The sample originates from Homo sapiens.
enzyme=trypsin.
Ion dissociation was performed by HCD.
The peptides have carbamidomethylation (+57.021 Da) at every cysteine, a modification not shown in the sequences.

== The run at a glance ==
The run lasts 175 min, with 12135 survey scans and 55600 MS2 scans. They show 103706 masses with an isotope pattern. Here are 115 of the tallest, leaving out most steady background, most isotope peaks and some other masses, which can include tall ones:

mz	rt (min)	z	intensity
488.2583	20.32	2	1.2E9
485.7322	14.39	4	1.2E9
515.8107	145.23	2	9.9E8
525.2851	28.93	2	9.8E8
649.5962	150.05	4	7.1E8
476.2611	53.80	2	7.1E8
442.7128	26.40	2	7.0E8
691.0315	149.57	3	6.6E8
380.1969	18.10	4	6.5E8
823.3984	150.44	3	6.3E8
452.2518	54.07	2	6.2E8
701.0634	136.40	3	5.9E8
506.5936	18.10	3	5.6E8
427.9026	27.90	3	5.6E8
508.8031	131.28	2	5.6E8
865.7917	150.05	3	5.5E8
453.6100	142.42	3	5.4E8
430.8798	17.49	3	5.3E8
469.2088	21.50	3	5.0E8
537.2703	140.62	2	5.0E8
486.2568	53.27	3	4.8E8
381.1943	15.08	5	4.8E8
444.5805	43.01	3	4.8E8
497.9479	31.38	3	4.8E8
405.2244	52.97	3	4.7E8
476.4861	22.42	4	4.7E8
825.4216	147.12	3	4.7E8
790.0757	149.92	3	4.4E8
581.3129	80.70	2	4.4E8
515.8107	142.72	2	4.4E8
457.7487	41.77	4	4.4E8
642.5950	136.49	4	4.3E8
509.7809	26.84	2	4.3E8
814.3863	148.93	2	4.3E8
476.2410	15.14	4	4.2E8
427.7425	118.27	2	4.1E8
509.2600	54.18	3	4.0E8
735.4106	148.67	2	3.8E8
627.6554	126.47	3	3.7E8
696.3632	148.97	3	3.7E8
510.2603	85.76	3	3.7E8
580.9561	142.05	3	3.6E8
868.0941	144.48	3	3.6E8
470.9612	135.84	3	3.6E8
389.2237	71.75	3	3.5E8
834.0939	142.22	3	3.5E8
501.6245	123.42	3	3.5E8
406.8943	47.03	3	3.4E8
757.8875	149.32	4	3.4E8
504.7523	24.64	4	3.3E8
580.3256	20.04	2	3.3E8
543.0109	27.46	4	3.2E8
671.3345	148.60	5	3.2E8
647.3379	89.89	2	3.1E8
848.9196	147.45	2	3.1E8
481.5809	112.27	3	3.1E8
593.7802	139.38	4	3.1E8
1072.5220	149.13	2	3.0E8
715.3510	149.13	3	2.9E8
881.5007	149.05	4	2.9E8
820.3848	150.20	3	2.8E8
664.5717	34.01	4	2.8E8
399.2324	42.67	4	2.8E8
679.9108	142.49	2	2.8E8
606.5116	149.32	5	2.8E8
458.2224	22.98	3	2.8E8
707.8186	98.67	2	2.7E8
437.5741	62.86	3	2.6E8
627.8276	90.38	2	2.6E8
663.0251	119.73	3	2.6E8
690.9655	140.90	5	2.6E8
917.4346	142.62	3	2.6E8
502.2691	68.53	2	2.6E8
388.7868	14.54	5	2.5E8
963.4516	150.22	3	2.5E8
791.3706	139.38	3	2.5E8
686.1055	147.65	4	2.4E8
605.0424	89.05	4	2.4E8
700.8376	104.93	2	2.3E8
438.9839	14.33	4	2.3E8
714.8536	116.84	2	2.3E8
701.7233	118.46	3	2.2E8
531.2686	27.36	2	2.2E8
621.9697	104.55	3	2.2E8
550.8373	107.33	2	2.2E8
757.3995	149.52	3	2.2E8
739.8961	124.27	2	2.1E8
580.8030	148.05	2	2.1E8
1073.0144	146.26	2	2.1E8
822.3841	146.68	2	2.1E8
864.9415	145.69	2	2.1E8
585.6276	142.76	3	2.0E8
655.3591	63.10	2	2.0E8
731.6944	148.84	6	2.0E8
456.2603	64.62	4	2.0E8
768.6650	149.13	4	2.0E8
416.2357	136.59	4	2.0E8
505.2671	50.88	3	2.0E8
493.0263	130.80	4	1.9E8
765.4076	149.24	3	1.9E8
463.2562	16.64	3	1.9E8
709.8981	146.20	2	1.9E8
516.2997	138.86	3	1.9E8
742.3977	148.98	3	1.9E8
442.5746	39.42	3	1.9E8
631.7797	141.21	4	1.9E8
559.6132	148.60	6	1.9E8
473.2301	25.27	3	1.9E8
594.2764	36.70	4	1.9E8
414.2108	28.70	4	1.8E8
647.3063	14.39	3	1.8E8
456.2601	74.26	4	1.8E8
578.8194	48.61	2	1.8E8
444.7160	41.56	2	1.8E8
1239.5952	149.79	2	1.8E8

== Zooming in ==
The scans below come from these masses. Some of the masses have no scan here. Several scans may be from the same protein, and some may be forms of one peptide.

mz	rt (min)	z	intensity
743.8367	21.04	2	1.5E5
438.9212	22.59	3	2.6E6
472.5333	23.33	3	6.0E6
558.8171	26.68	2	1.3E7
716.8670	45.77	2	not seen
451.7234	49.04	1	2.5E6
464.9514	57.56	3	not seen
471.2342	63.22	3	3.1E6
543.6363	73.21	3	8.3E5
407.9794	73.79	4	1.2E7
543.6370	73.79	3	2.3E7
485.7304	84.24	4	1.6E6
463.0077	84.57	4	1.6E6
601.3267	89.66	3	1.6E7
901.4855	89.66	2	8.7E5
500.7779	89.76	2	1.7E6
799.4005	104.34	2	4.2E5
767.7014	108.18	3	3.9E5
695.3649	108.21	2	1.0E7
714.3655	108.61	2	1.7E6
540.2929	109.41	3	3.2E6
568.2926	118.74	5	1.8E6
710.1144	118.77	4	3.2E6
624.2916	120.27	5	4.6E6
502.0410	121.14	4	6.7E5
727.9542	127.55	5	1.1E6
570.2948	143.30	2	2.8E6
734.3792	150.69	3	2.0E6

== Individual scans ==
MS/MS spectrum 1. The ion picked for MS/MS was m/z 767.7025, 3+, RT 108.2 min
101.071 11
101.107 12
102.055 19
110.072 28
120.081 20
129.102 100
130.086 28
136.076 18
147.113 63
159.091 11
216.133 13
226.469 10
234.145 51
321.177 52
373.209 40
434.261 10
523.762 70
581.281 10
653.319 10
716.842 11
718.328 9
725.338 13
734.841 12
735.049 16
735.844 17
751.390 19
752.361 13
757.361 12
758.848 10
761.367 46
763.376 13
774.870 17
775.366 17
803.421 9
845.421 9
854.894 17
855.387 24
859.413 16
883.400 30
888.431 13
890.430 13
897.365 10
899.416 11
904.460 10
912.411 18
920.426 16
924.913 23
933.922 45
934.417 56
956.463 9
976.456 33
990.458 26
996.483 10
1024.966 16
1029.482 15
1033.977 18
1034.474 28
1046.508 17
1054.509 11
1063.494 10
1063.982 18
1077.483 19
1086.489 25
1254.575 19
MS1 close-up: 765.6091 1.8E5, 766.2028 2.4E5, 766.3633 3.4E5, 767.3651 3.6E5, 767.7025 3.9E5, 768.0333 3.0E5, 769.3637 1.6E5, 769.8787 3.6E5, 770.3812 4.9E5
Annotated peaks: 147.113 (y1) | 234.145 (y2) | 321.177 (y3) | 434.261 (y4) | 752.361 (y7) | 996.483 (y9) | 1254.575 (y12) | 373.209 (b6²⁺) | 1046.508 (b8) | 523.762 (b8²⁺) | 774.870 (b13²⁺) | 854.894 (b14²⁺) | 883.400 (b15²⁺) | 933.922 (b16²⁺) | 990.458 (b17²⁺) | 1033.977 (b18²⁺) | 1077.483 (b19²⁺) | 129.102 (y1-H2O) | 130.086 (y1-NH3) | 216.133 (y2-H2O) | 1029.482 (b8-NH3) | 924.913 (b16-H2O²⁺) | 1024.966 (b18-H2O²⁺) | 761.367 (p-H2O³⁺) | 101.107 (immonium K) | 120.081 (immonium F) | 159.091 (immonium W) | 775.366 (b13²⁺ iso1) | 934.417 (b16²⁺ iso1) | 1034.474 (b18²⁺ iso1)
Assignment: AFVRRDWDNSGPFCGTISSK via the M+1 peak (99%)
From: Protein PALS2 (PALS2, Q9NZW5)

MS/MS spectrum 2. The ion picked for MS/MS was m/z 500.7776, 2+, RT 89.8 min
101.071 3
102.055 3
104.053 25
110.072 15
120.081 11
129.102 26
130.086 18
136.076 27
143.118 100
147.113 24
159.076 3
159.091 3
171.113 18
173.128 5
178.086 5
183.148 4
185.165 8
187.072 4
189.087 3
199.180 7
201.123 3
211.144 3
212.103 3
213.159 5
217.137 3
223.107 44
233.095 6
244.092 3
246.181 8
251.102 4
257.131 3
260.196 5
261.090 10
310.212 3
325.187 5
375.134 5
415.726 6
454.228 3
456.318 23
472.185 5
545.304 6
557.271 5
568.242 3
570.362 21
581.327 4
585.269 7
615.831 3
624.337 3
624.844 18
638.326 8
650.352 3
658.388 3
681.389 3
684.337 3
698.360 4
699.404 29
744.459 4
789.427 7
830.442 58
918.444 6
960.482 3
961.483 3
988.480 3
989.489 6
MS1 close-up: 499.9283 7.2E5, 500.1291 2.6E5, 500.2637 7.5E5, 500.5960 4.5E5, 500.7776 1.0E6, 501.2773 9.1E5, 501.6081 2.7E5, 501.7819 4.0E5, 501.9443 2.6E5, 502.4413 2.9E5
Annotated peaks: 147.113 (y1) | 246.181 (y2) | 456.318 (y4) | 570.362 (y5) | 699.404 (y6) | 830.442 (y7) | 415.726 (y7²⁺) | 171.113 (b2) | 129.102 (y1-H2O) | 130.086 (y1-NH3) | 681.389 (y6-H2O) | 143.118 (a2) | 183.148 (PI-CO internal) | 185.165 (IV-CO internal) | 211.144 (PI internal) | 212.103 (NP internal) | 213.159 (IV internal) | 233.095 (ME-CO internal) | 244.092 (EN internal) | 261.090 (ME internal) | 310.212 (PIV internal) | 325.187 (NPI internal) | 375.134 (MEN internal) | 454.228 (ENPI internal) | 472.185 (MENP internal) | 102.055 (immonium E) | 104.053 (immonium M)
Assignment: GIMENPIVK (99%)
From: Protein PALS2 (PALS2, Q9NZW5)

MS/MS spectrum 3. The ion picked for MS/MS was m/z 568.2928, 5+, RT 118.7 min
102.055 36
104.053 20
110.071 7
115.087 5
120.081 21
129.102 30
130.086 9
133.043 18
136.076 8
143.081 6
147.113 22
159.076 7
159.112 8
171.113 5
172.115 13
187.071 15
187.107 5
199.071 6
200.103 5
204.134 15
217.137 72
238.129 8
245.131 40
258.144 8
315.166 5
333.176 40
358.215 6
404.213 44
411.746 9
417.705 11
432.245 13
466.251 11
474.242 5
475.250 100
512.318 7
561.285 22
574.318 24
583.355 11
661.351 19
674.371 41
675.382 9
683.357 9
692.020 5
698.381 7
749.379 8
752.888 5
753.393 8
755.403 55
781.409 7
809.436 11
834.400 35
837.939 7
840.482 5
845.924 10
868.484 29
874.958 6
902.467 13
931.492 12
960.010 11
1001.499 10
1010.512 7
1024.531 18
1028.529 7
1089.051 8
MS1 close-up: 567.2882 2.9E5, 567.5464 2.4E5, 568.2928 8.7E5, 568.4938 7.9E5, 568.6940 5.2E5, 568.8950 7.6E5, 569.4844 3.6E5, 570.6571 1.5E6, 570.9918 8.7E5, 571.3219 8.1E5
Annotated peaks: 147.113 (y1) | 333.176 (y3) | 404.213 (y4) | 475.250 (y5) | 238.129 (y5²⁺) | 574.318 (y6) | 661.351 (y7) | 245.131 (b2) | 358.215 (b3) | 874.958 (b15²⁺) | 931.492 (b16²⁺) | 960.010 (b17²⁺) | 1024.531 (b18²⁺) | 683.357 (b18³⁺) | 1089.051 (b19²⁺) | 129.102 (y1-H2O) | 130.086 (y1-NH3) | 258.144 (y2-H2O) | 315.166 (y3-H2O) | 217.137 (a2) | 115.087 (AA-CO internal) | 143.081 (AA internal) | 159.076 (GE-CO internal) | 159.112 (SV-CO internal) | 171.113 (IG internal) | 187.071 (GE internal) | 187.107 (SV internal) | 200.103 (AAG internal) | 102.055 (immonium E) | 104.053 (immonium M) | 110.071 (immonium H) | 120.081 (immonium F) | 136.076 (immonium Y)
Assignment: MLISSIKEKYPSHSFIGEESVAAGEK (90%)
From: Inositol monophosphatase 1 (IMPA1, P29218)

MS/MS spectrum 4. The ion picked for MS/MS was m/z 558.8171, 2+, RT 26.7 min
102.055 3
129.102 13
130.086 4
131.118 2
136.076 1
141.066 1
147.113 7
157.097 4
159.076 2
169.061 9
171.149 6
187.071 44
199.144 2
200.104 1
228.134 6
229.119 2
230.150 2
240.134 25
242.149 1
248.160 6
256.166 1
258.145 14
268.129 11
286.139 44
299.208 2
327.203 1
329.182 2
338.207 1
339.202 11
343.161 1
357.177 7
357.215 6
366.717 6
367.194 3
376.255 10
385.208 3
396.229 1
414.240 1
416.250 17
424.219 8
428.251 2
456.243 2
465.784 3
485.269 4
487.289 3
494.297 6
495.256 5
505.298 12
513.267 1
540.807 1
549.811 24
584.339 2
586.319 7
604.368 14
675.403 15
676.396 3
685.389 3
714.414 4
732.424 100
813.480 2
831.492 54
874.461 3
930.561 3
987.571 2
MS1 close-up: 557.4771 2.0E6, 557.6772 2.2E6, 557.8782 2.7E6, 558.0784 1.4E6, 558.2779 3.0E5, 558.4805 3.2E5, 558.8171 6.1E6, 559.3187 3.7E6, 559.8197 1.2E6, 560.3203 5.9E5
Annotated peaks: 147.113 (y1) | 248.160 (y2) | 376.255 (y3) | 505.298 (y4) | 604.368 (y5) | 675.403 (y6) | 338.207 (y6²⁺) | 732.424 (y7) | 366.717 (y7²⁺) | 831.492 (y8) | 416.250 (y8²⁺) | 930.561 (y9) | 465.784 (y9²⁺) | 494.297 (y10²⁺) | 187.071 (b2) | 286.139 (b3) | 385.208 (b4) | 513.267 (b6) | 129.102 (y1-H2O) | 130.086 (y1-NH3) | 230.150 (y2-H2O) | 487.289 (y4-H2O) | 714.414 (y7-H2O) | 813.480 (y8-H2O) | 169.061 (b2-H2O) | 268.129 (b3-H2O) | 367.194 (b4-H2O) | 424.219 (b5-H2O) | 495.256 (b6-H2O) | 102.055 (a1) | 159.076 (a2) | 258.145 (a3) | 357.215 (a4) | 485.269 (a6) | 549.811 (p-H2O²⁺) | 157.097 (GV internal) | 171.149 (VV-CO internal) | 199.144 (VV internal) | 228.134 (VGA internal) | 229.119 (VE internal) | 256.166 (GVV internal) | 327.203 (VVGA internal) | 357.177 (GAVE internal) | 428.251 (AVEK internal)
Assignment: EGVVGAVEKTK (99%)
From: Gamma-synuclein (SNCG, O76070)

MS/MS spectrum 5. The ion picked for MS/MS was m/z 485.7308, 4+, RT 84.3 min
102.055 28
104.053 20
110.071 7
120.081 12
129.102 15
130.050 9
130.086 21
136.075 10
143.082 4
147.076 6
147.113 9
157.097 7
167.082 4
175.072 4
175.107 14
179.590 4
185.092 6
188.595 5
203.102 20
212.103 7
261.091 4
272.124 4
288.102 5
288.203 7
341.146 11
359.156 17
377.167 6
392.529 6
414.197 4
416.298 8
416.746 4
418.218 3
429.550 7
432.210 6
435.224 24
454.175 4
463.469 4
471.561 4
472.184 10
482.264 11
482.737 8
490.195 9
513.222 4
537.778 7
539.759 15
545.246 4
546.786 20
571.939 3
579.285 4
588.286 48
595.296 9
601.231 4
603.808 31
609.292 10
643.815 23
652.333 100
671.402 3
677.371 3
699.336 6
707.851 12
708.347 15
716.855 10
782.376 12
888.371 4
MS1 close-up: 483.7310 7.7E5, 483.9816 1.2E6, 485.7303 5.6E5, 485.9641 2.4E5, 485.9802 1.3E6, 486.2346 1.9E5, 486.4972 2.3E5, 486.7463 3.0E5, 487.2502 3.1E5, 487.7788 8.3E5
Annotated peaks: 147.113 (y1) | 416.298 (y3) | 416.746 (y6²⁺) | 482.264 (y7²⁺) | 546.786 (y8²⁺) | 603.808 (y9²⁺) | 652.333 (y10²⁺) | 435.224 (y10³⁺) | 716.855 (y11²⁺) | 782.376 (y12²⁺) | 203.102 (b2) | 377.167 (b4) | 129.102 (y1-H2O) | 130.086 (y1-NH3) | 537.778 (y8-H2O²⁺) | 595.296 (y9-NH3²⁺) | 643.815 (y10-NH3²⁺) | 707.851 (y11-H2O²⁺) | 708.347 (y11-NH3²⁺) | 185.092 (b2-H2O) | 272.124 (b3-H2O) | 359.156 (b4-H2O) | 490.195 (b5-H2O) | 175.107 (a2) | 147.076 (SS-CO internal) | 175.072 (SS internal) | 212.103 (PN internal) | 261.091 (ME internal) | 341.146 (EPN internal) | 472.184 (MEPN internal) | 102.055 (immonium E) | 104.053 (immonium M)
Assignment: TTSSMEPNEMMREIRK (99%)
From: Serine/threonine-protein kinase MARK2 (MARK2, Q7KZI7)

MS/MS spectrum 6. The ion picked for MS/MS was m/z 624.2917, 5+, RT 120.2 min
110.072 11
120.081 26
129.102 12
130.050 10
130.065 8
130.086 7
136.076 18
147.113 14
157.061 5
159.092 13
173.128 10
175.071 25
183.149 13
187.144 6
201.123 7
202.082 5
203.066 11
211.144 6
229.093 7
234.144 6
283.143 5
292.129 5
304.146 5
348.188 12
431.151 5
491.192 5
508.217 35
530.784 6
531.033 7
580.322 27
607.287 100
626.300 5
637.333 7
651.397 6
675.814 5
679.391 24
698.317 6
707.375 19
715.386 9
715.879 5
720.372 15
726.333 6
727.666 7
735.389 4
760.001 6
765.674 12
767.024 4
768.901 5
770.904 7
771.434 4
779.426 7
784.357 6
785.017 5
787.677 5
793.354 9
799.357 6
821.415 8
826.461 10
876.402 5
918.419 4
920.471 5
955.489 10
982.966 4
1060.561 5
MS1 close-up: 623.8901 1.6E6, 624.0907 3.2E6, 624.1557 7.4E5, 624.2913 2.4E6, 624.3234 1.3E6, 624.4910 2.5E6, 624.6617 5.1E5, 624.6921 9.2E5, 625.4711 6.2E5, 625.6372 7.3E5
Annotated peaks: 147.113 (y1) | 234.144 (y2) | 348.188 (y3) | 508.217 (y4) | 607.287 (y5) | 304.146 (y5²⁺) | 720.372 (y6) | 821.415 (y7) | 767.024 (y20³⁺) | 203.066 (b2) | 431.151 (b4) | 727.666 (b19³⁺) | 765.674 (b20³⁺) | 799.357 (b21³⁺) | 129.102 (y1-H2O) | 130.086 (y1-NH3) | 491.192 (y4-NH3) | 726.333 (b12-NH3²⁺) | 175.071 (a2) | 202.082 (SN internal) | 229.093 (NN internal) | 110.072 (immonium H) | 120.081 (immonium F)
Assignment: DSNNLCLHFNPRFNAHGDANTIVCNSK via the M+2 peak (85%)
From: Galectin-1 (LGALS1, P09382)

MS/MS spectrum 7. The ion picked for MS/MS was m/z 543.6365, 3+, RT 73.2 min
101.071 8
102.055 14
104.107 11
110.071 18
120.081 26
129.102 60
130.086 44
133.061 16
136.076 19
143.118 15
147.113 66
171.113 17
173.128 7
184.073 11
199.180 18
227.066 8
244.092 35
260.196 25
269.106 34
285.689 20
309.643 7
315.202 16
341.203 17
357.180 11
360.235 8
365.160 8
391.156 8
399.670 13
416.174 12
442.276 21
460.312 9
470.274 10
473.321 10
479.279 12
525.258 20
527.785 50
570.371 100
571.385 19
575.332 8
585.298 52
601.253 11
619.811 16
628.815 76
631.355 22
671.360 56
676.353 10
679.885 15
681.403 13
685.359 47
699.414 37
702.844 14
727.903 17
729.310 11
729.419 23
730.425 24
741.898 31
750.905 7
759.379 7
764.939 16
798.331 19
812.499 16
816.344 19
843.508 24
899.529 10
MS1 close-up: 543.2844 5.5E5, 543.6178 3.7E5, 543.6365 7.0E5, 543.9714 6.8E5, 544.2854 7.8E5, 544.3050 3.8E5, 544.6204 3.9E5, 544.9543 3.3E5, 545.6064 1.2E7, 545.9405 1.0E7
Annotated peaks: 147.113 (y1) | 260.196 (y2) | 460.312 (y4) | 470.274 (b8²⁺) | 527.785 (b9²⁺) | 585.298 (b10²⁺) | 628.815 (b11²⁺) | 685.359 (b12²⁺) | 741.898 (b13²⁺) | 129.102 (y1-H2O) | 130.086 (y1-NH3) | 619.811 (b11-H2O²⁺) | 676.353 (b12-H2O²⁺) | 102.055 (immonium E)
Assignment: RIARELAEDDSILK (90%)
From: ATP synthase F(0) complex subunit e, mitochondrial (ATP5ME, P56385)
Probable second peptide in the scan: MHFANQSIEPLGRK (3+, m/z 543.28): 269.106 (b2) | 360.235 (y3) | 416.174 (b3) | 473.321 (y4) | 570.371 (y5) | 601.253 (b5) | 699.414 (y6) | 729.310 (b6) | 812.499 (y7) | 816.344 (b7) | 899.529 (y8)

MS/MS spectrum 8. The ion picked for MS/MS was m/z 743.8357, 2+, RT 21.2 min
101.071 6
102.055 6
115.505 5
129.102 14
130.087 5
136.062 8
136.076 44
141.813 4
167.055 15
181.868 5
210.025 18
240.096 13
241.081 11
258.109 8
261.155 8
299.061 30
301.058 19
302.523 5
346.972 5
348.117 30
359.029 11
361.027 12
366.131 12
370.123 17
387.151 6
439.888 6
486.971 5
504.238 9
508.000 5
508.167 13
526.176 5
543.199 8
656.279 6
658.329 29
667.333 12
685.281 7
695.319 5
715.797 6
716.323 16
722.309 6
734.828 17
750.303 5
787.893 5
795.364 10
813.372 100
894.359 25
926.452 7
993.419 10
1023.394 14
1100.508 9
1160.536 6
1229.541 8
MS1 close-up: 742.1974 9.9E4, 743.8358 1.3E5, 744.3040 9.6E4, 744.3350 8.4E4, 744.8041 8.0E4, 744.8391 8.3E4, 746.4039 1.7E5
Annotated peaks: 261.155 (y2) | 504.238 (y4) | 716.323 (y6) | 813.372 (y7) | 926.452 (y8) | 1100.508 (y10) | 1229.541 (y11) | 258.109 (b2) | 387.151 (b3) | 129.102 (y1-H2O) | 130.087 (y1-NH3) | 795.364 (y7-H2O) | 240.096 (b2-H2O) | 241.081 (b2-NH3) | 370.123 (b3-NH3) | 543.199 (b5-H2O) | 656.279 (b6-H2O) | 101.071 (a1) | 734.828 (p-H2O²⁺) | 102.055 (immonium E)
Assignment: QEESSLPPDNENK (99%)
From: Alpha-globin transcription factor CP2 (TFCP2, Q12800)

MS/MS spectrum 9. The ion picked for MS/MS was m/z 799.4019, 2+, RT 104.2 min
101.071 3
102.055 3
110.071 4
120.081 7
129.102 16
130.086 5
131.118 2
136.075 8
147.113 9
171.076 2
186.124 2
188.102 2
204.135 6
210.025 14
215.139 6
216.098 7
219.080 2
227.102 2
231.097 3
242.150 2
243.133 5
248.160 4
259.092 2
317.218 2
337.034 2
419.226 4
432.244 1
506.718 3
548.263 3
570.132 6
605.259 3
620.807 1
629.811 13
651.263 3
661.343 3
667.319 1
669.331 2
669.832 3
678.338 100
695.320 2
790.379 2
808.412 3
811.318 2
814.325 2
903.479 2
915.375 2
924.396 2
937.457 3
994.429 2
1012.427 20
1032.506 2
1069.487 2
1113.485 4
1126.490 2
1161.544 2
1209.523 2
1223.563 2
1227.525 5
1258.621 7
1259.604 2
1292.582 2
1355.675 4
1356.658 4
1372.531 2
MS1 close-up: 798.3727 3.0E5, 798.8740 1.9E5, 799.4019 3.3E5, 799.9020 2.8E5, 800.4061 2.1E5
Annotated peaks: 147.113 (y1) | 248.160 (y2) | 419.226 (y4) | 548.263 (y5) | 661.343 (y6) | 903.479 (y8) | 1032.506 (y9) | 1161.544 (y10) | 1258.621 (y11) | 629.811 (y11²⁺) | 1355.675 (y12) | 678.338 (y12²⁺) | 243.133 (b2) | 695.320 (b6) | 937.457 (b8) | 129.102 (y1-H2O) | 130.086 (y1-NH3) | 620.807 (y11-H2O²⁺) | 669.331 (y12-H2O²⁺) | 669.832 (y12-NH3²⁺) | 215.139 (a2) | 188.102 (NT-CO internal) | 216.098 (NT internal) | 227.102 (EP internal) | 231.097 (EE-CO internal) | 259.092 (EE internal) | 102.055 (immonium E)
Assignment: LEPPEEEIIEGNTK (98%)
From: N-terminal EF-hand calcium-binding protein 1 (NECAB1, Q8N987)

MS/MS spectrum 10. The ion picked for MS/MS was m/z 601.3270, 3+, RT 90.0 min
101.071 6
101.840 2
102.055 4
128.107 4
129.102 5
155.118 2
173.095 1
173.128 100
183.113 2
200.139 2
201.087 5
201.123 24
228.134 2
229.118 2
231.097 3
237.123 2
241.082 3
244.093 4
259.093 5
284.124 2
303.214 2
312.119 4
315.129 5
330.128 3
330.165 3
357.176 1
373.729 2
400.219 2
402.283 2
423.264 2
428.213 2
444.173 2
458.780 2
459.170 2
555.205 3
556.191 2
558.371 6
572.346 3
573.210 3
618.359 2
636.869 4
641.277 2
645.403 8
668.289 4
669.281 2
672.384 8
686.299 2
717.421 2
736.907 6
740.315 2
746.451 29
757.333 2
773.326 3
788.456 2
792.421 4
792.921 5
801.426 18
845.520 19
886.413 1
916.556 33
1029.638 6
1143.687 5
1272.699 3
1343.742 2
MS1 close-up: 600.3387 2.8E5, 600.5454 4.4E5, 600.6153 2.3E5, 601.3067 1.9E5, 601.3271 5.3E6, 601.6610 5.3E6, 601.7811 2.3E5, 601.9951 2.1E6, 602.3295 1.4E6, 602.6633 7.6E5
Annotated peaks: 303.214 (y2) | 402.283 (y3) | 558.371 (y5) | 645.403 (y6) | 746.451 (y7) | 373.729 (y7²⁺) | 845.520 (y8) | 423.264 (y8²⁺) | 916.556 (y9) | 458.780 (y9²⁺) | 1029.638 (y10) | 1143.687 (y11) | 572.346 (y11²⁺) | 636.869 (y12²⁺) | 672.384 (y13²⁺) | 736.907 (y14²⁺) | 801.426 (y15²⁺) | 201.123 (b2) | 330.165 (b3) | 773.326 (b7) | 886.413 (b8) | 129.102 (y1-H2O) | 792.421 (y15-H2O²⁺) | 792.921 (y15-NH3²⁺) | 183.113 (b2-H2O) | 641.277 (b6-H2O) | 173.128 (a2) | 200.139 (NI-CO internal) | 201.087 (EA internal) | 228.134 (NI internal) | 229.118 (VE internal) | 231.097 (EE-CO internal) | 241.082 (EE-H2O internal) | 244.093 (EN internal) | 259.093 (EE internal) | 312.119 (EEA-H2O internal) | 315.129 (AEN internal) | 330.128 (EEA internal) | 357.176 (ENI internal) | 428.213 (AENI internal) | 444.173 (EAEN internal) | 459.170 (EEAE internal) | 102.055 (immonium E)
Assignment: TVEEAENIAVTSGVVRK (99%)
From: Gamma-synuclein (SNCG, O76070)

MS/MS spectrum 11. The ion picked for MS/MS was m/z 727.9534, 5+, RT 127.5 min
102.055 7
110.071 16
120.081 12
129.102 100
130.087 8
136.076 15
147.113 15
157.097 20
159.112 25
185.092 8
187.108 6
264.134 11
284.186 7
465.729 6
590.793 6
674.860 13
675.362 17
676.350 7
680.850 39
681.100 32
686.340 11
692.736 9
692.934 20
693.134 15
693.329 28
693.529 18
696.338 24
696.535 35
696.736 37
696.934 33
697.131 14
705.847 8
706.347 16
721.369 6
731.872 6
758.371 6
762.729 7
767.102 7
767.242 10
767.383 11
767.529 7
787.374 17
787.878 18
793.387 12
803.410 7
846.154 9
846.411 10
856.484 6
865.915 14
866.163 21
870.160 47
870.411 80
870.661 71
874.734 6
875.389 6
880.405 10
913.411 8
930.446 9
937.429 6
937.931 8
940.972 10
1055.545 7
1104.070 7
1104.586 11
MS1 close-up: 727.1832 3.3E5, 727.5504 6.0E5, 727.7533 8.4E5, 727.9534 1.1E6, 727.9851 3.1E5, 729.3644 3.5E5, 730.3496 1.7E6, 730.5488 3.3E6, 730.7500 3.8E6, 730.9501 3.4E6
Annotated peaks: 147.113 (y1) | 793.387 (y7) | 930.446 (y8) | 465.729 (y8²⁺) | 590.793 (y10²⁺) | 705.847 (y12²⁺) | 787.374 (y13²⁺) | 880.405 (y15²⁺) | 937.429 (y16²⁺) | 874.734 (y22³⁺) | 696.338 (y29⁵⁺) | 157.097 (b2) | 130.087 (y1-NH3) | 913.411 (y8-NH3) | 129.102 (a2) | 102.055 (immonium E) | 110.071 (immonium H) | 120.081 (immonium F) | 136.076 (immonium Y) | 696.535 (y29⁵⁺ iso1) | 696.736 (y29⁵⁺ iso2) | 696.934 (y29⁵⁺ iso3) | 706.347 (y12²⁺ iso1) | 787.878 (y13²⁺ iso1) | 937.931 (y16²⁺ iso1)
Assignment: GVPFRVQIDTFKENENGEYTEHLHSASCQIK via the M+2 peak (70%) / GVPFRVQIDTFKENEN(+0.98)GEYTEHLHSASCQIK via the M+1 peak (15%) / GVPFRVQIDTFKEN(+0.98)ENGEYTEHLHSASCQIK via the M+1 peak (5%)
From: Alpha-globin transcription factor CP2 (TFCP2, Q12800)

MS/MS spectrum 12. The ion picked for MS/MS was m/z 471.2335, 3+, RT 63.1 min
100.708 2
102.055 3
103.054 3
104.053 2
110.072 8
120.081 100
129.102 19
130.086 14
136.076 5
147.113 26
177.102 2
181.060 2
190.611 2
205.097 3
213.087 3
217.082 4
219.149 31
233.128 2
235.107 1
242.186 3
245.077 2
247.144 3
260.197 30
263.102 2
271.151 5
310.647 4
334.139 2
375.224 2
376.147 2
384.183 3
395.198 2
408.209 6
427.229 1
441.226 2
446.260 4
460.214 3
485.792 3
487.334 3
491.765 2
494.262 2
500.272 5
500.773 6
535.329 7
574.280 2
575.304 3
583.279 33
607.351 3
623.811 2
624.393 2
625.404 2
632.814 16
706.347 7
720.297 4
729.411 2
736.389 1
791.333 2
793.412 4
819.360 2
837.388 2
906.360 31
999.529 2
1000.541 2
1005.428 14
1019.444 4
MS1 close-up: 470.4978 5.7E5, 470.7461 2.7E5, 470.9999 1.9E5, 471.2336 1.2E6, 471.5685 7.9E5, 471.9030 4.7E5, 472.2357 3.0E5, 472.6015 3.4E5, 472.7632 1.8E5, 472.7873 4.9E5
Annotated peaks: 147.113 (y1) | 260.197 (y2) | 375.224 (y3) | 446.260 (y4) | 575.304 (y5) | 583.279 (y10²⁺) | 632.814 (y11²⁺) | 247.144 (b2) | 706.347 (b6) | 837.388 (b7) | 129.102 (y1-H2O) | 130.086 (y1-NH3) | 242.186 (y2-H2O) | 623.811 (y11-H2O²⁺) | 219.149 (a2) | 217.082 (SE internal) | 460.214 (SRSE internal) | 102.055 (immonium E) | 104.053 (immonium M) | 120.081 (immonium F)
Assignment: FVSRSEMEADIK (99%)
From: Protein PALS2 (PALS2, Q9NZW5)

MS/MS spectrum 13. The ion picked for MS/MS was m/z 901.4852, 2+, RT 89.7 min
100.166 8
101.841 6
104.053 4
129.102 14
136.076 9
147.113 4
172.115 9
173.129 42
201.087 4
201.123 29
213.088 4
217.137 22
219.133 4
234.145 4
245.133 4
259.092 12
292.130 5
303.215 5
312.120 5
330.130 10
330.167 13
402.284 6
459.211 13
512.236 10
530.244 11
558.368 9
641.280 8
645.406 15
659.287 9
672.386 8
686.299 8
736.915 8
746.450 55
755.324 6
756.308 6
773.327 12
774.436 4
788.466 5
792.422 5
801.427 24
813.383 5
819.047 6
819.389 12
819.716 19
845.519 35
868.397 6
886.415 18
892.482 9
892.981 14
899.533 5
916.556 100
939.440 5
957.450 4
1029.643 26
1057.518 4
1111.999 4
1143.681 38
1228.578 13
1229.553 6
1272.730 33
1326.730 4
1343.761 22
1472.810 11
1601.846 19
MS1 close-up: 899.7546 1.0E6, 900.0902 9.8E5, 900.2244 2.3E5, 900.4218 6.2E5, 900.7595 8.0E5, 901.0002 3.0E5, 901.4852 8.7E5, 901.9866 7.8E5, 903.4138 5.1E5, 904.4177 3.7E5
The same neutral mass as scan 10, at another charge and at about the same time. The peaks in common include that scan's y7, y8, y9, y10, y11, y13²⁺, y14²⁺ and y15²⁺.
Annotated peaks: 147.113 (y1) | 303.215 (y2) | 402.284 (y3) | 558.368 (y5) | 645.406 (y6) | 746.450 (y7) | 845.519 (y8) | 916.556 (y9) | 1029.643 (y10) | 1143.681 (y11) | 1272.730 (y12) | 1343.761 (y13) | 672.386 (y13²⁺) | 1472.810 (y14) | 736.915 (y14²⁺) | 1601.846 (y15) | 801.427 (y15²⁺) | 201.123 (b2) | 330.167 (b3) | 459.211 (b4) | 530.244 (b5) | 659.287 (b6) | 773.327 (b7) | 886.415 (b8) | 957.450 (b9) | 129.102 (y1-H2O) | 899.533 (y9-NH3) | 1326.730 (y13-NH3) | 792.422 (y15-H2O²⁺) | 512.236 (b5-H2O) | 641.280 (b6-H2O) | 755.324 (b7-H2O) | 756.308 (b7-NH3) | 868.397 (b8-H2O) | 939.440 (b9-H2O) | 173.129 (a2) | 892.482 (p-H2O²⁺) | 892.981 (p-NH3²⁺) | 201.087 (EA internal) | 259.092 (EE internal) | 312.120 (EEA-H2O internal) | 330.130 (EEA internal)
Assignment: TVEEAENIAVTSGVVRK (99%)
From: Gamma-synuclein (SNCG, O76070)

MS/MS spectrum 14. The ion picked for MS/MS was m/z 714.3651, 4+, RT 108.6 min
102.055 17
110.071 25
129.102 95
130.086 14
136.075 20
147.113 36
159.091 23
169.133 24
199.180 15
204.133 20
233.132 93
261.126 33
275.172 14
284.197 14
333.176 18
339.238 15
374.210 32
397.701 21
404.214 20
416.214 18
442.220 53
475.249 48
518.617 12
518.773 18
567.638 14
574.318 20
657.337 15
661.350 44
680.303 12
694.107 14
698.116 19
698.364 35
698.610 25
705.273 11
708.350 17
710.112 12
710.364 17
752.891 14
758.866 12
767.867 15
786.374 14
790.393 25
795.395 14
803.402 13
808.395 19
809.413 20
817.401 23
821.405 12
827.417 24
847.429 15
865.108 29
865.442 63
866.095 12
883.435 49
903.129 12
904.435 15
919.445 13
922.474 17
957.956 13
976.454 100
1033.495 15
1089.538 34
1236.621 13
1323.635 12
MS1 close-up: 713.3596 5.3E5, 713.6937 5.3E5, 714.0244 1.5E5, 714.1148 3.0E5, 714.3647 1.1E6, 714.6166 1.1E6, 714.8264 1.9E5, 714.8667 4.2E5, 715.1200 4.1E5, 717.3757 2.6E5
Annotated peaks: 147.113 (y1) | 333.176 (y3) | 404.214 (y4) | 475.249 (y5) | 574.318 (y6) | 790.393 (y8) | 919.445 (y9) | 976.454 (y10) | 1089.538 (y11) | 1236.621 (y12) | 1323.635 (y13) | 904.435 (y17²⁺) | 827.417 (y23³⁺) | 865.108 (y24³⁺) | 261.126 (b2) | 374.210 (b3) | 661.350 (b6) | 809.413 (b14²⁺) | 817.401 (b22³⁺) | 129.102 (y1-H2O) | 130.086 (y1-NH3) | 233.132 (a2) | 698.116 (p-CH4SO⁴⁺) | 102.055 (immonium E) | 110.071 (immonium H) | 136.075 (immonium Y) | 698.364 (p-CH4SO⁴⁺ iso1) | 698.610 (p-CH4SO⁴⁺ iso2) | 865.442 (y24³⁺ iso1)
Assignment: M(+15.99)LISSIKEKYPSHSFIGEESVAAGEK via the M+1 peak (99%)
From: Inositol monophosphatase 1 (IMPA1, P29218)

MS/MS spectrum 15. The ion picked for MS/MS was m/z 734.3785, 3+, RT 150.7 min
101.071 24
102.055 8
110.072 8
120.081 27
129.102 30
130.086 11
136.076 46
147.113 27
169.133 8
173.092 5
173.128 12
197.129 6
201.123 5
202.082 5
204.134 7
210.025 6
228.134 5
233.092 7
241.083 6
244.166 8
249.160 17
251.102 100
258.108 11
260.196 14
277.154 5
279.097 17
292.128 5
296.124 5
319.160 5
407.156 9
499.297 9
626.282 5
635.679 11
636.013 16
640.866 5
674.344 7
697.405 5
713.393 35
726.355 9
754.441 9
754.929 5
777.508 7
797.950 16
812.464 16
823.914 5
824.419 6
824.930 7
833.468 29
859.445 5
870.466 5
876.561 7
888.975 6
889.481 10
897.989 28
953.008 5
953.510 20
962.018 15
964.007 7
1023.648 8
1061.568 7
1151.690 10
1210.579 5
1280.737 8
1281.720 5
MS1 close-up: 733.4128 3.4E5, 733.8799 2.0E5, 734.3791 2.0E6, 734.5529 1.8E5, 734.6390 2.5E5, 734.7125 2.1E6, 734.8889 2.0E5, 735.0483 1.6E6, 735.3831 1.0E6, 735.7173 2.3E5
Annotated peaks: 147.113 (y1) | 260.196 (y2) | 876.561 (y7) | 1151.690 (y9) | 1280.737 (y10) | 640.866 (y10²⁺) | 697.405 (y11²⁺) | 754.441 (y12²⁺) | 797.950 (y13²⁺) | 833.468 (y14²⁺) | 897.989 (y15²⁺) | 962.018 (y16²⁺) | 279.097 (b2) | 407.156 (b3) | 129.102 (y1-H2O) | 130.086 (y1-NH3) | 888.975 (y15-H2O²⁺) | 889.481 (y15-NH3²⁺) | 953.008 (y16-H2O²⁺) | 953.510 (y16-NH3²⁺) | 251.102 (a2) | 173.128 (VT-CO internal) | 201.123 (VT internal) | 202.082 (SN internal) | 228.134 (NL internal) | 258.108 (QE internal) | 292.128 (YQ internal) | 101.071 (immonium Q) | 102.055 (immonium E) | 120.081 (immonium F) | 136.076 (immonium Y)
Assignment: DYQEASNLEQFVTRFLLK (99%)
From: N-terminal EF-hand calcium-binding protein 1 (NECAB1, Q8N987)

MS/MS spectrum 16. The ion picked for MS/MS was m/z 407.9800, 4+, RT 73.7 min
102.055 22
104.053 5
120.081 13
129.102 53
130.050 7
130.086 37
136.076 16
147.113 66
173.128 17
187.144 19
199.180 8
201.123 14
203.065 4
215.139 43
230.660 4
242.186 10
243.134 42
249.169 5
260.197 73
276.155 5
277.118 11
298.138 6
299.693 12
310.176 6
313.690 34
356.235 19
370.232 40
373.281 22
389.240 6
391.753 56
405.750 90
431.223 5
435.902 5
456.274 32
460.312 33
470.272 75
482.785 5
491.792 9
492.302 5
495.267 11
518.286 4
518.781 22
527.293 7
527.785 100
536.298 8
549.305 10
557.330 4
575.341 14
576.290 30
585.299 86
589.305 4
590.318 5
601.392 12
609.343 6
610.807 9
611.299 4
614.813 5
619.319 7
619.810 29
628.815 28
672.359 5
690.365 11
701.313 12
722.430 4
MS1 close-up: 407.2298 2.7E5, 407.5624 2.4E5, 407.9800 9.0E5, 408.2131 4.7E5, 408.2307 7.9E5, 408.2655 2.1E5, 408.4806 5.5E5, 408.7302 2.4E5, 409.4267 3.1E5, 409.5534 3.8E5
Same neutral mass as scan 7, at another charge and at about the same time. Recurring here: scan 7's b8²⁺, b9²⁺, b10²⁺, b11²⁺, y1, y2 and y4.
Annotated peaks: 147.113 (y1) | 260.197 (y2) | 373.281 (y3) | 187.144 (y3²⁺) | 460.312 (y4) | 230.660 (y4²⁺) | 575.341 (y5) | 690.365 (y6) | 249.169 (b4²⁺) | 313.690 (b5²⁺) | 370.232 (b6²⁺) | 405.750 (b7²⁺) | 470.272 (b8²⁺) | 527.785 (b9²⁺) | 585.299 (b10²⁺) | 628.815 (b11²⁺) | 129.102 (y1-H2O) | 130.086 (y1-NH3) | 242.186 (y2-H2O) | 557.330 (y5-H2O) | 672.359 (y6-H2O) | 609.343 (b5-NH3) | 722.430 (b6-NH3) | 518.781 (b9-H2O²⁺) | 576.290 (b10-H2O²⁺) | 619.810 (b11-H2O²⁺) | 173.128 (SI-CO internal) | 201.123 (SI internal) | 203.065 (DS internal) | 215.139 (EL-CO internal) | 243.134 (EL internal) | 102.055 (immonium E)
Assignment: RIARELAEDDSILK (99%)
From: ATP synthase F(0) complex subunit e, mitochondrial (ATP5ME, P56385)

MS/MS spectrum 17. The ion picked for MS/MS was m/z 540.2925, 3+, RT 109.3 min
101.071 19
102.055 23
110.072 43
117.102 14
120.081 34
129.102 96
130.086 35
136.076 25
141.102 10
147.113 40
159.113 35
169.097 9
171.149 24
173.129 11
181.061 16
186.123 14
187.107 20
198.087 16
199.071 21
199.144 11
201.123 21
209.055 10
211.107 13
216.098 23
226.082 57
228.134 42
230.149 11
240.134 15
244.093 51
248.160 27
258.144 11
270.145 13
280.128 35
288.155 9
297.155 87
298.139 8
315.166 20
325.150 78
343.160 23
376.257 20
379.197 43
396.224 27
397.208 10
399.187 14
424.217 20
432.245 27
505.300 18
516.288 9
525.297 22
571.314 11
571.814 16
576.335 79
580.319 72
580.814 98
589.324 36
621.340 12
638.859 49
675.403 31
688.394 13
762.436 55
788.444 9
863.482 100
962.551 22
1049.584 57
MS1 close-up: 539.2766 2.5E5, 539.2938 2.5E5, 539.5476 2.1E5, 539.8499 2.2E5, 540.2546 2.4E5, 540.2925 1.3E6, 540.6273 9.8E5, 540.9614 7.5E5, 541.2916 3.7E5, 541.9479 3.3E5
Annotated peaks: 147.113 (y1) | 248.160 (y2) | 376.257 (y3) | 505.300 (y4) | 576.335 (y5) | 675.403 (y6) | 762.436 (y7) | 863.482 (y8) | 432.245 (y8²⁺) | 962.551 (y9) | 1049.584 (y10) | 525.297 (y10²⁺) | 589.324 (y11²⁺) | 638.859 (y12²⁺) | 688.394 (y13²⁺) | 244.093 (b2) | 343.160 (b3) | 129.102 (y1-H2O) | 130.086 (y1-NH3) | 230.149 (y2-H2O) | 516.288 (y10-H2O²⁺) | 580.319 (y11-H2O²⁺) | 580.814 (y11-NH3²⁺) | 226.082 (b2-H2O) | 325.150 (b3-H2O) | 424.217 (b4-H2O) | 102.055 (a1) | 216.098 (a2) | 315.166 (a3) | 159.113 (SV-CO internal) | 169.097 (SV-H2O internal) | 171.149 (VV-CO internal) | 173.129 (VT-CO internal) | 187.107 (SV internal) | 199.144 (VV internal) | 201.123 (VT internal) | 228.134 (VQ internal) | 240.134 (EK-H2O internal) | 258.144 (EK internal) | 270.145 (SVT-H2O internal) | 288.155 (SVT internal) | 101.071 (immonium Q)
Assignment: ENVVQSVTSVAEKTK (99%)
From: Gamma-synuclein (SNCG, O76070)

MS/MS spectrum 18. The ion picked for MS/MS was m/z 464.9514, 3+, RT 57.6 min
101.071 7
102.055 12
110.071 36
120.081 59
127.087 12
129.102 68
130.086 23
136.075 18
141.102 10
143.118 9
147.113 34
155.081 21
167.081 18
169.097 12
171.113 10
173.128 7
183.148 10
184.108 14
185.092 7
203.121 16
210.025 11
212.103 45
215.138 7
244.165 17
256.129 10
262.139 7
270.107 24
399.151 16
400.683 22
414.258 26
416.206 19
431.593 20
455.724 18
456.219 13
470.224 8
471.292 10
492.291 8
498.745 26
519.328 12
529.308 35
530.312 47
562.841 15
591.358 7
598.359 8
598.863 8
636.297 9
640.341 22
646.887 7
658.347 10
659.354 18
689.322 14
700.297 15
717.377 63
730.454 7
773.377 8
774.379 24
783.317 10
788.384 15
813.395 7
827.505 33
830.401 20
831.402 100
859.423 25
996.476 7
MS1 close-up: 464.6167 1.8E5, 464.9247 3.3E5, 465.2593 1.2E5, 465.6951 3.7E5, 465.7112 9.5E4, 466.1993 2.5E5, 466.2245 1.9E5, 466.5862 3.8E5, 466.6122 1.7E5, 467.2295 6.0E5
Annotated peaks: 147.113 (y1) | 730.454 (y6) | 827.505 (y7) | 414.258 (y7²⁺) | 519.328 (y9²⁺) | 562.841 (y10²⁺) | 598.359 (y11²⁺) | 646.887 (y12²⁺) | 431.593 (y12³⁺) | 129.102 (y1-H2O) | 130.086 (y1-NH3) | 102.055 (immonium E) | 598.863 (y11²⁺ iso1)
Assignment: VPASPLPGLERKK via the M+1 peak (90%)
From: Serine/threonine-protein kinase MARK2 (MARK2, Q7KZI7)

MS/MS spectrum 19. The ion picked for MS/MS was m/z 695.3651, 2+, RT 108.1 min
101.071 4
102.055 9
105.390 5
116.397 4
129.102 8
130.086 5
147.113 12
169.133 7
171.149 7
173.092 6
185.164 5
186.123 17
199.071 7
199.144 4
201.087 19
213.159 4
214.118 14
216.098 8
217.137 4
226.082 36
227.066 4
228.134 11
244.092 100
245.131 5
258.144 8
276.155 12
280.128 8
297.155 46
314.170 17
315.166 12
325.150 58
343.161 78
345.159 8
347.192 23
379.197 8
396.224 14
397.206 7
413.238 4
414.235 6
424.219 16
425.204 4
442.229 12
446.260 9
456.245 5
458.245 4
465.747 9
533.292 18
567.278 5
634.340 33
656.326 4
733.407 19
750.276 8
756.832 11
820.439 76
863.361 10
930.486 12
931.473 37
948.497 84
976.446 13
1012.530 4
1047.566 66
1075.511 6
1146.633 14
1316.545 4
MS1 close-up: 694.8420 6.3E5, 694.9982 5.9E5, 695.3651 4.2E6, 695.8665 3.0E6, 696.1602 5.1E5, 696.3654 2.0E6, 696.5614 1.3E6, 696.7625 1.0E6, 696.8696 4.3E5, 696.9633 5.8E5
Relative to scan 17, this peptide measures about 229.14 Da lighter. The peaks in common include that scan's b2, b3 and y1. Shifted by that mass: that scan's y4 to 276.155 (y2 here), y5 to 347.192 (y3 here), y6 to 446.260 (y4 here), y7 to 533.292 (y5 here), y8 to 634.340 (y6 here).
Annotated peaks: 147.113 (y1) | 276.155 (y2) | 347.192 (y3) | 446.260 (y4) | 533.292 (y5) | 634.340 (y6) | 733.407 (y7) | 820.439 (y8) | 948.497 (y9) | 1047.566 (y10) | 1146.633 (y11) | 244.092 (b2) | 343.161 (b3) | 442.229 (b4) | 129.102 (y1-H2O) | 130.086 (y1-NH3) | 258.144 (y2-H2O) | 930.486 (y9-H2O) | 931.473 (y9-NH3) | 465.747 (y9-H2O²⁺) | 226.082 (b2-H2O) | 227.066 (b2-NH3) | 325.150 (b3-H2O) | 424.219 (b4-H2O) | 425.204 (b4-NH3) | 102.055 (a1) | 216.098 (a2) | 315.166 (a3) | 414.235 (a4) | 171.149 (VV-CO internal) | 173.092 (AE-CO internal) | 186.123 (NV-CO internal) | 199.144 (VV internal) | 201.087 (AE internal) | 214.118 (NV internal) | 228.134 (VQ internal) | 101.071 (immonium Q)
Assignment: ENVVQSVTSVAEK (99%)
From: Gamma-synuclein (SNCG, O76070)

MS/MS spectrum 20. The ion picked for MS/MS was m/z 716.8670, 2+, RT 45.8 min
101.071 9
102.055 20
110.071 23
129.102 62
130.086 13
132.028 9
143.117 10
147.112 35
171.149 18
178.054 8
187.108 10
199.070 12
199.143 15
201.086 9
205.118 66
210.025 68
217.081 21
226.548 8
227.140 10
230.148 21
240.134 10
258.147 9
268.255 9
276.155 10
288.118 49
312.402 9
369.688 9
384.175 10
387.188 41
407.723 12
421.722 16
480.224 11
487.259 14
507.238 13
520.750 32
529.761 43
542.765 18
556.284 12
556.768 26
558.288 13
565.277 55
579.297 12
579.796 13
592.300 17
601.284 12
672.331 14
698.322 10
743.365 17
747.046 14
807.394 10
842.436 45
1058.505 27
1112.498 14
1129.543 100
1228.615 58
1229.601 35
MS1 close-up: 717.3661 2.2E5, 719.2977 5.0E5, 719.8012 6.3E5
Annotated peaks: 205.118 (y2) | 230.148 (b2) | 558.288 (b5) | 672.331 (b6) | 743.365 (b7) | 842.436 (b8) | 421.722 (b8²⁺) | 1058.505 (b10) | 529.761 (b10²⁺) | 1129.543 (b11) | 565.277 (b11²⁺) | 1228.615 (b12) | 187.108 (y2-H2O) | 520.750 (b10-H2O²⁺) | 556.768 (b11-NH3²⁺) | 171.149 (VV-CO internal) | 199.070 (SE-H2O internal) | 199.143 (VV internal) | 201.086 (EA internal) | 217.081 (SE internal) | 240.134 (KE-H2O internal) | 258.147 (KE internal) | 288.118 (SEA internal) | 387.188 (AVSE internal) | 101.071 (immonium Q) | 102.055 (immonium E)
Assignment: TKEQANAVSEAVVS (99%)
From: Gamma-synuclein (SNCG, O76070)

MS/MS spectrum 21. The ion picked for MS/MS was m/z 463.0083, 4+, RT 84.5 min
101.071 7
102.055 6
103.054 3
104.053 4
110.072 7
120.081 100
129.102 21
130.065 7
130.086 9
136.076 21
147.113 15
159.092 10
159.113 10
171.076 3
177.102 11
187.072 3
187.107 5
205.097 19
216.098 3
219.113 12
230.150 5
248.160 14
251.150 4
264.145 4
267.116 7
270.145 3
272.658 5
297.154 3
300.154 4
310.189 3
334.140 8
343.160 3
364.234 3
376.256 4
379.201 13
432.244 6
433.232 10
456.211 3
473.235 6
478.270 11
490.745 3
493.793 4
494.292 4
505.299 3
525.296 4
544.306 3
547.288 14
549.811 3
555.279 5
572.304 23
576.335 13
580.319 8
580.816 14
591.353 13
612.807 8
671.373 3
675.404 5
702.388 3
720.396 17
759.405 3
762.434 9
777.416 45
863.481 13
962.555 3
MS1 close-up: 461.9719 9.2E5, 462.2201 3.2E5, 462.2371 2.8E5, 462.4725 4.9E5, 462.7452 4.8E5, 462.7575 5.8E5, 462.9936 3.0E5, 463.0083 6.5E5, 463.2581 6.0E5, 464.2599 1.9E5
Annotated peaks: 147.113 (y1) | 248.160 (y2) | 376.256 (y3) | 505.299 (y4) | 576.335 (y5) | 675.404 (y6) | 762.434 (y7) | 863.481 (y8) | 432.244 (y8²⁺) | 962.555 (y9) | 525.296 (y10²⁺) | 230.150 (b2) | 473.235 (b4) | 572.304 (b5) | 671.373 (b6) | 129.102 (y1-H2O) | 130.086 (y1-NH3) | 580.319 (y11-H2O²⁺) | 580.816 (y11-NH3²⁺) | 456.211 (b4-NH3) | 555.279 (b5-NH3) | 544.306 (a5) | 300.154 (VAE internal) | 343.160 (ENV internal) | 101.071 (immonium Q) | 102.055 (immonium E)
Assignment: TKENVVQSVTSVAEKTK via the M+1 peak (99%)
From: Gamma-synuclein (SNCG, O76070)

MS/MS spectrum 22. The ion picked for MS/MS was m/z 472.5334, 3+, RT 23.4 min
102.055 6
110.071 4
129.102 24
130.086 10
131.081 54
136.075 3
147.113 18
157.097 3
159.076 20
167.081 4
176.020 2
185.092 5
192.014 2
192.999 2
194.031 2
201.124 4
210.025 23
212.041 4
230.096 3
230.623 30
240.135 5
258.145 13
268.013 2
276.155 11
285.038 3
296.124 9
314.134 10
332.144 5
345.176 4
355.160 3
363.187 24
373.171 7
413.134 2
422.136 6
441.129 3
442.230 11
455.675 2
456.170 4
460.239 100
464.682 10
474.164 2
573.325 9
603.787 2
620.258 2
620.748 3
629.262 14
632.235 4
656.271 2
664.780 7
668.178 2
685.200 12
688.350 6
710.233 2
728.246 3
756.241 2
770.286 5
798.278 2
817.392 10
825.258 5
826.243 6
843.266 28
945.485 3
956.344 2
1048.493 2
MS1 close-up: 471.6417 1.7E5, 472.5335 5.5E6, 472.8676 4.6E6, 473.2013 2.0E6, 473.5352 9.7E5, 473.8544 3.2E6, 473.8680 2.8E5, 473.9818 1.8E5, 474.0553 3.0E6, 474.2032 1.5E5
Annotated peaks: 185.092 (b2-H2O) | 102.055 (immonium E)
Assignment: TTSSMEPNEMMR via the M+2 peak (60%)
From: Serine/threonine-protein kinase MARK2 (MARK2, Q7KZI7), if the peptide is right

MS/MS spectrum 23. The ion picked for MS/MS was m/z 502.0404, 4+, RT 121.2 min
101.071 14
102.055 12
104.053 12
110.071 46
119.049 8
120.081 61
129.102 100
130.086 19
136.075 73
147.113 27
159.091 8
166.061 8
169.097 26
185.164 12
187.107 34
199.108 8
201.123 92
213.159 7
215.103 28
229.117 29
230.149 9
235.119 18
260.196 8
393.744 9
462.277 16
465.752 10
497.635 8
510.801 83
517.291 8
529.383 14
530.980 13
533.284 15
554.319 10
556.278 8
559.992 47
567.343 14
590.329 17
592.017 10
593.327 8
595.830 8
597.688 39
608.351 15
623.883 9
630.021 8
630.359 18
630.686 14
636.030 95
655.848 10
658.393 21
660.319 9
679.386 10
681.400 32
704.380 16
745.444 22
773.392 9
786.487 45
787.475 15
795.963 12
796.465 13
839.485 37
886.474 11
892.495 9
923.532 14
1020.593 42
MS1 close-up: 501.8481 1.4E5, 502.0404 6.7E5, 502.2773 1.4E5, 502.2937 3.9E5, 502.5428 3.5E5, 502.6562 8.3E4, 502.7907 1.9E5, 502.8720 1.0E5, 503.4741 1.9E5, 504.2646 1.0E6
Annotated peaks: 147.113 (y1) | 260.196 (y2) | 529.383 (y4) | 786.487 (y6) | 393.744 (y6²⁺) | 923.532 (y7) | 462.277 (y7²⁺) | 1020.593 (y8) | 510.801 (y8²⁺) | 567.343 (y9²⁺) | 623.883 (y10²⁺) | 681.400 (y11²⁺) | 745.444 (y12²⁺) | 795.963 (y13²⁺) | 530.980 (y13³⁺) | 839.485 (y14²⁺) | 559.992 (y14³⁺) | 597.688 (y15³⁺) | 636.030 (y16³⁺) | 215.103 (b2) | 129.102 (y1-H2O) | 130.086 (y1-NH3) | 187.107 (a2) | 201.123 (IS internal) | 229.117 (DI internal) | 230.149 (TK internal) | 235.119 (PH internal) | 101.071 (immonium Q) | 102.055 (immonium E) | 110.071 (immonium H) | 796.465 (y13²⁺ iso1)
Assignment: VDISTKDLLPHQELRIK (99%)
From: Activating signal cointegrator 1 (TRIP4, Q15650)

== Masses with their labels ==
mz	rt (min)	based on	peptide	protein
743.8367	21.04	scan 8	QEESSLPPDNENK	TFCP2
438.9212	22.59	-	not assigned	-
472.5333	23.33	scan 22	TTSSMEPNEMMR via the M+2 peak (uncertain)	MARK2, if the peptide is right
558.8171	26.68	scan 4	EGVVGAVEKTK	SNCG
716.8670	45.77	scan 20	TKEQANAVSEAVVS	SNCG
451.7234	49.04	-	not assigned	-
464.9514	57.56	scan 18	VPASPLPGLERKK via the M+1 peak	MARK2
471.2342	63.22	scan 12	FVSRSEMEADIK	PALS2
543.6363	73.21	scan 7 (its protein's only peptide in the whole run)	RIARELAEDDSILK	ATP5ME (rests on one peptide)
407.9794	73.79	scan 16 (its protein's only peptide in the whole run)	RIARELAEDDSILK	ATP5ME (rests on one peptide)
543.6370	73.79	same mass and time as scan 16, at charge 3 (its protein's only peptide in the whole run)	RIARELAEDDSILK	ATP5ME (rests on one peptide)
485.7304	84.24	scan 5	TTSSMEPNEMMREIRK	MARK2
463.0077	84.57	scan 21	TKENVVQSVTSVAEKTK via the M+1 peak	SNCG
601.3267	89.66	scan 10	TVEEAENIAVTSGVVRK	SNCG
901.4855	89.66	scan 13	TVEEAENIAVTSGVVRK	SNCG
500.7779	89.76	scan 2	GIMENPIVK	PALS2
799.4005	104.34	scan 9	LEPPEEEIIEGNTK	NECAB1
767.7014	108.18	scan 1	AFVRRDWDNSGPFCGTISSK via the M+1 peak	PALS2
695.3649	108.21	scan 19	ENVVQSVTSVAEK	SNCG
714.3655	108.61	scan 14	M(+15.99)LISSIKEKYPSHSFIGEESVAAGEK via the M+1 peak	IMPA1
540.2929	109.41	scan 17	ENVVQSVTSVAEKTK	SNCG
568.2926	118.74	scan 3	MLISSIKEKYPSHSFIGEESVAAGEK	IMPA1
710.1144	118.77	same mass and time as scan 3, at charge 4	MLISSIKEKYPSHSFIGEESVAAGEK	IMPA1
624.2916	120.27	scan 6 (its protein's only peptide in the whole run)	DSNNLCLHFNPRFNAHGDANTIVCNSK via the M+2 peak	LGALS1 (rests on one peptide)
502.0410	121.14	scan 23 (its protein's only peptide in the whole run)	VDISTKDLLPHQELRIK	TRIP4 (rests on one peptide)
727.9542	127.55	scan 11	GVPFRVQIDTFKENENGEYTEHLHSASCQIK via the M+2 peak (uncertain)	TFCP2
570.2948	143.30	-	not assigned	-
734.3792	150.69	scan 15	DYQEASNLEQFVTRFLLK	NECAB1

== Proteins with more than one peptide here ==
- Scans 1, 2 and 12: 3 peptides of Protein PALS2 (PALS2, Q9NZW5). These scans cover residues 27-35, 285-304 and 389-400 of its 540 residues.
- Scans 4, 10, 13, 17, 19, 20 and 21: 6 peptides of Gamma-synuclein (SNCG, O76070). These scans cover residues 13-23, 44-72 and 81-97 of its 127 residues.
- Scans 5 and 18: 2 peptides of Serine/threonine-protein kinase MARK2 (MARK2, Q7KZI7). These scans cover residues 453-465 and 701-716 of its 788 residues. Scan 22 may belong here too.
- Scans 8 and 11: 2 peptides of Alpha-globin transcription factor CP2 (TFCP2, Q12800). These scans cover residues 51-63 and 206-236 of its 502 residues.
- Scans 9 and 15: 2 peptides of N-terminal EF-hand calcium-binding protein 1 (NECAB1, Q8N987). These scans cover residues 120-137 and 235-248 of its 351 residues.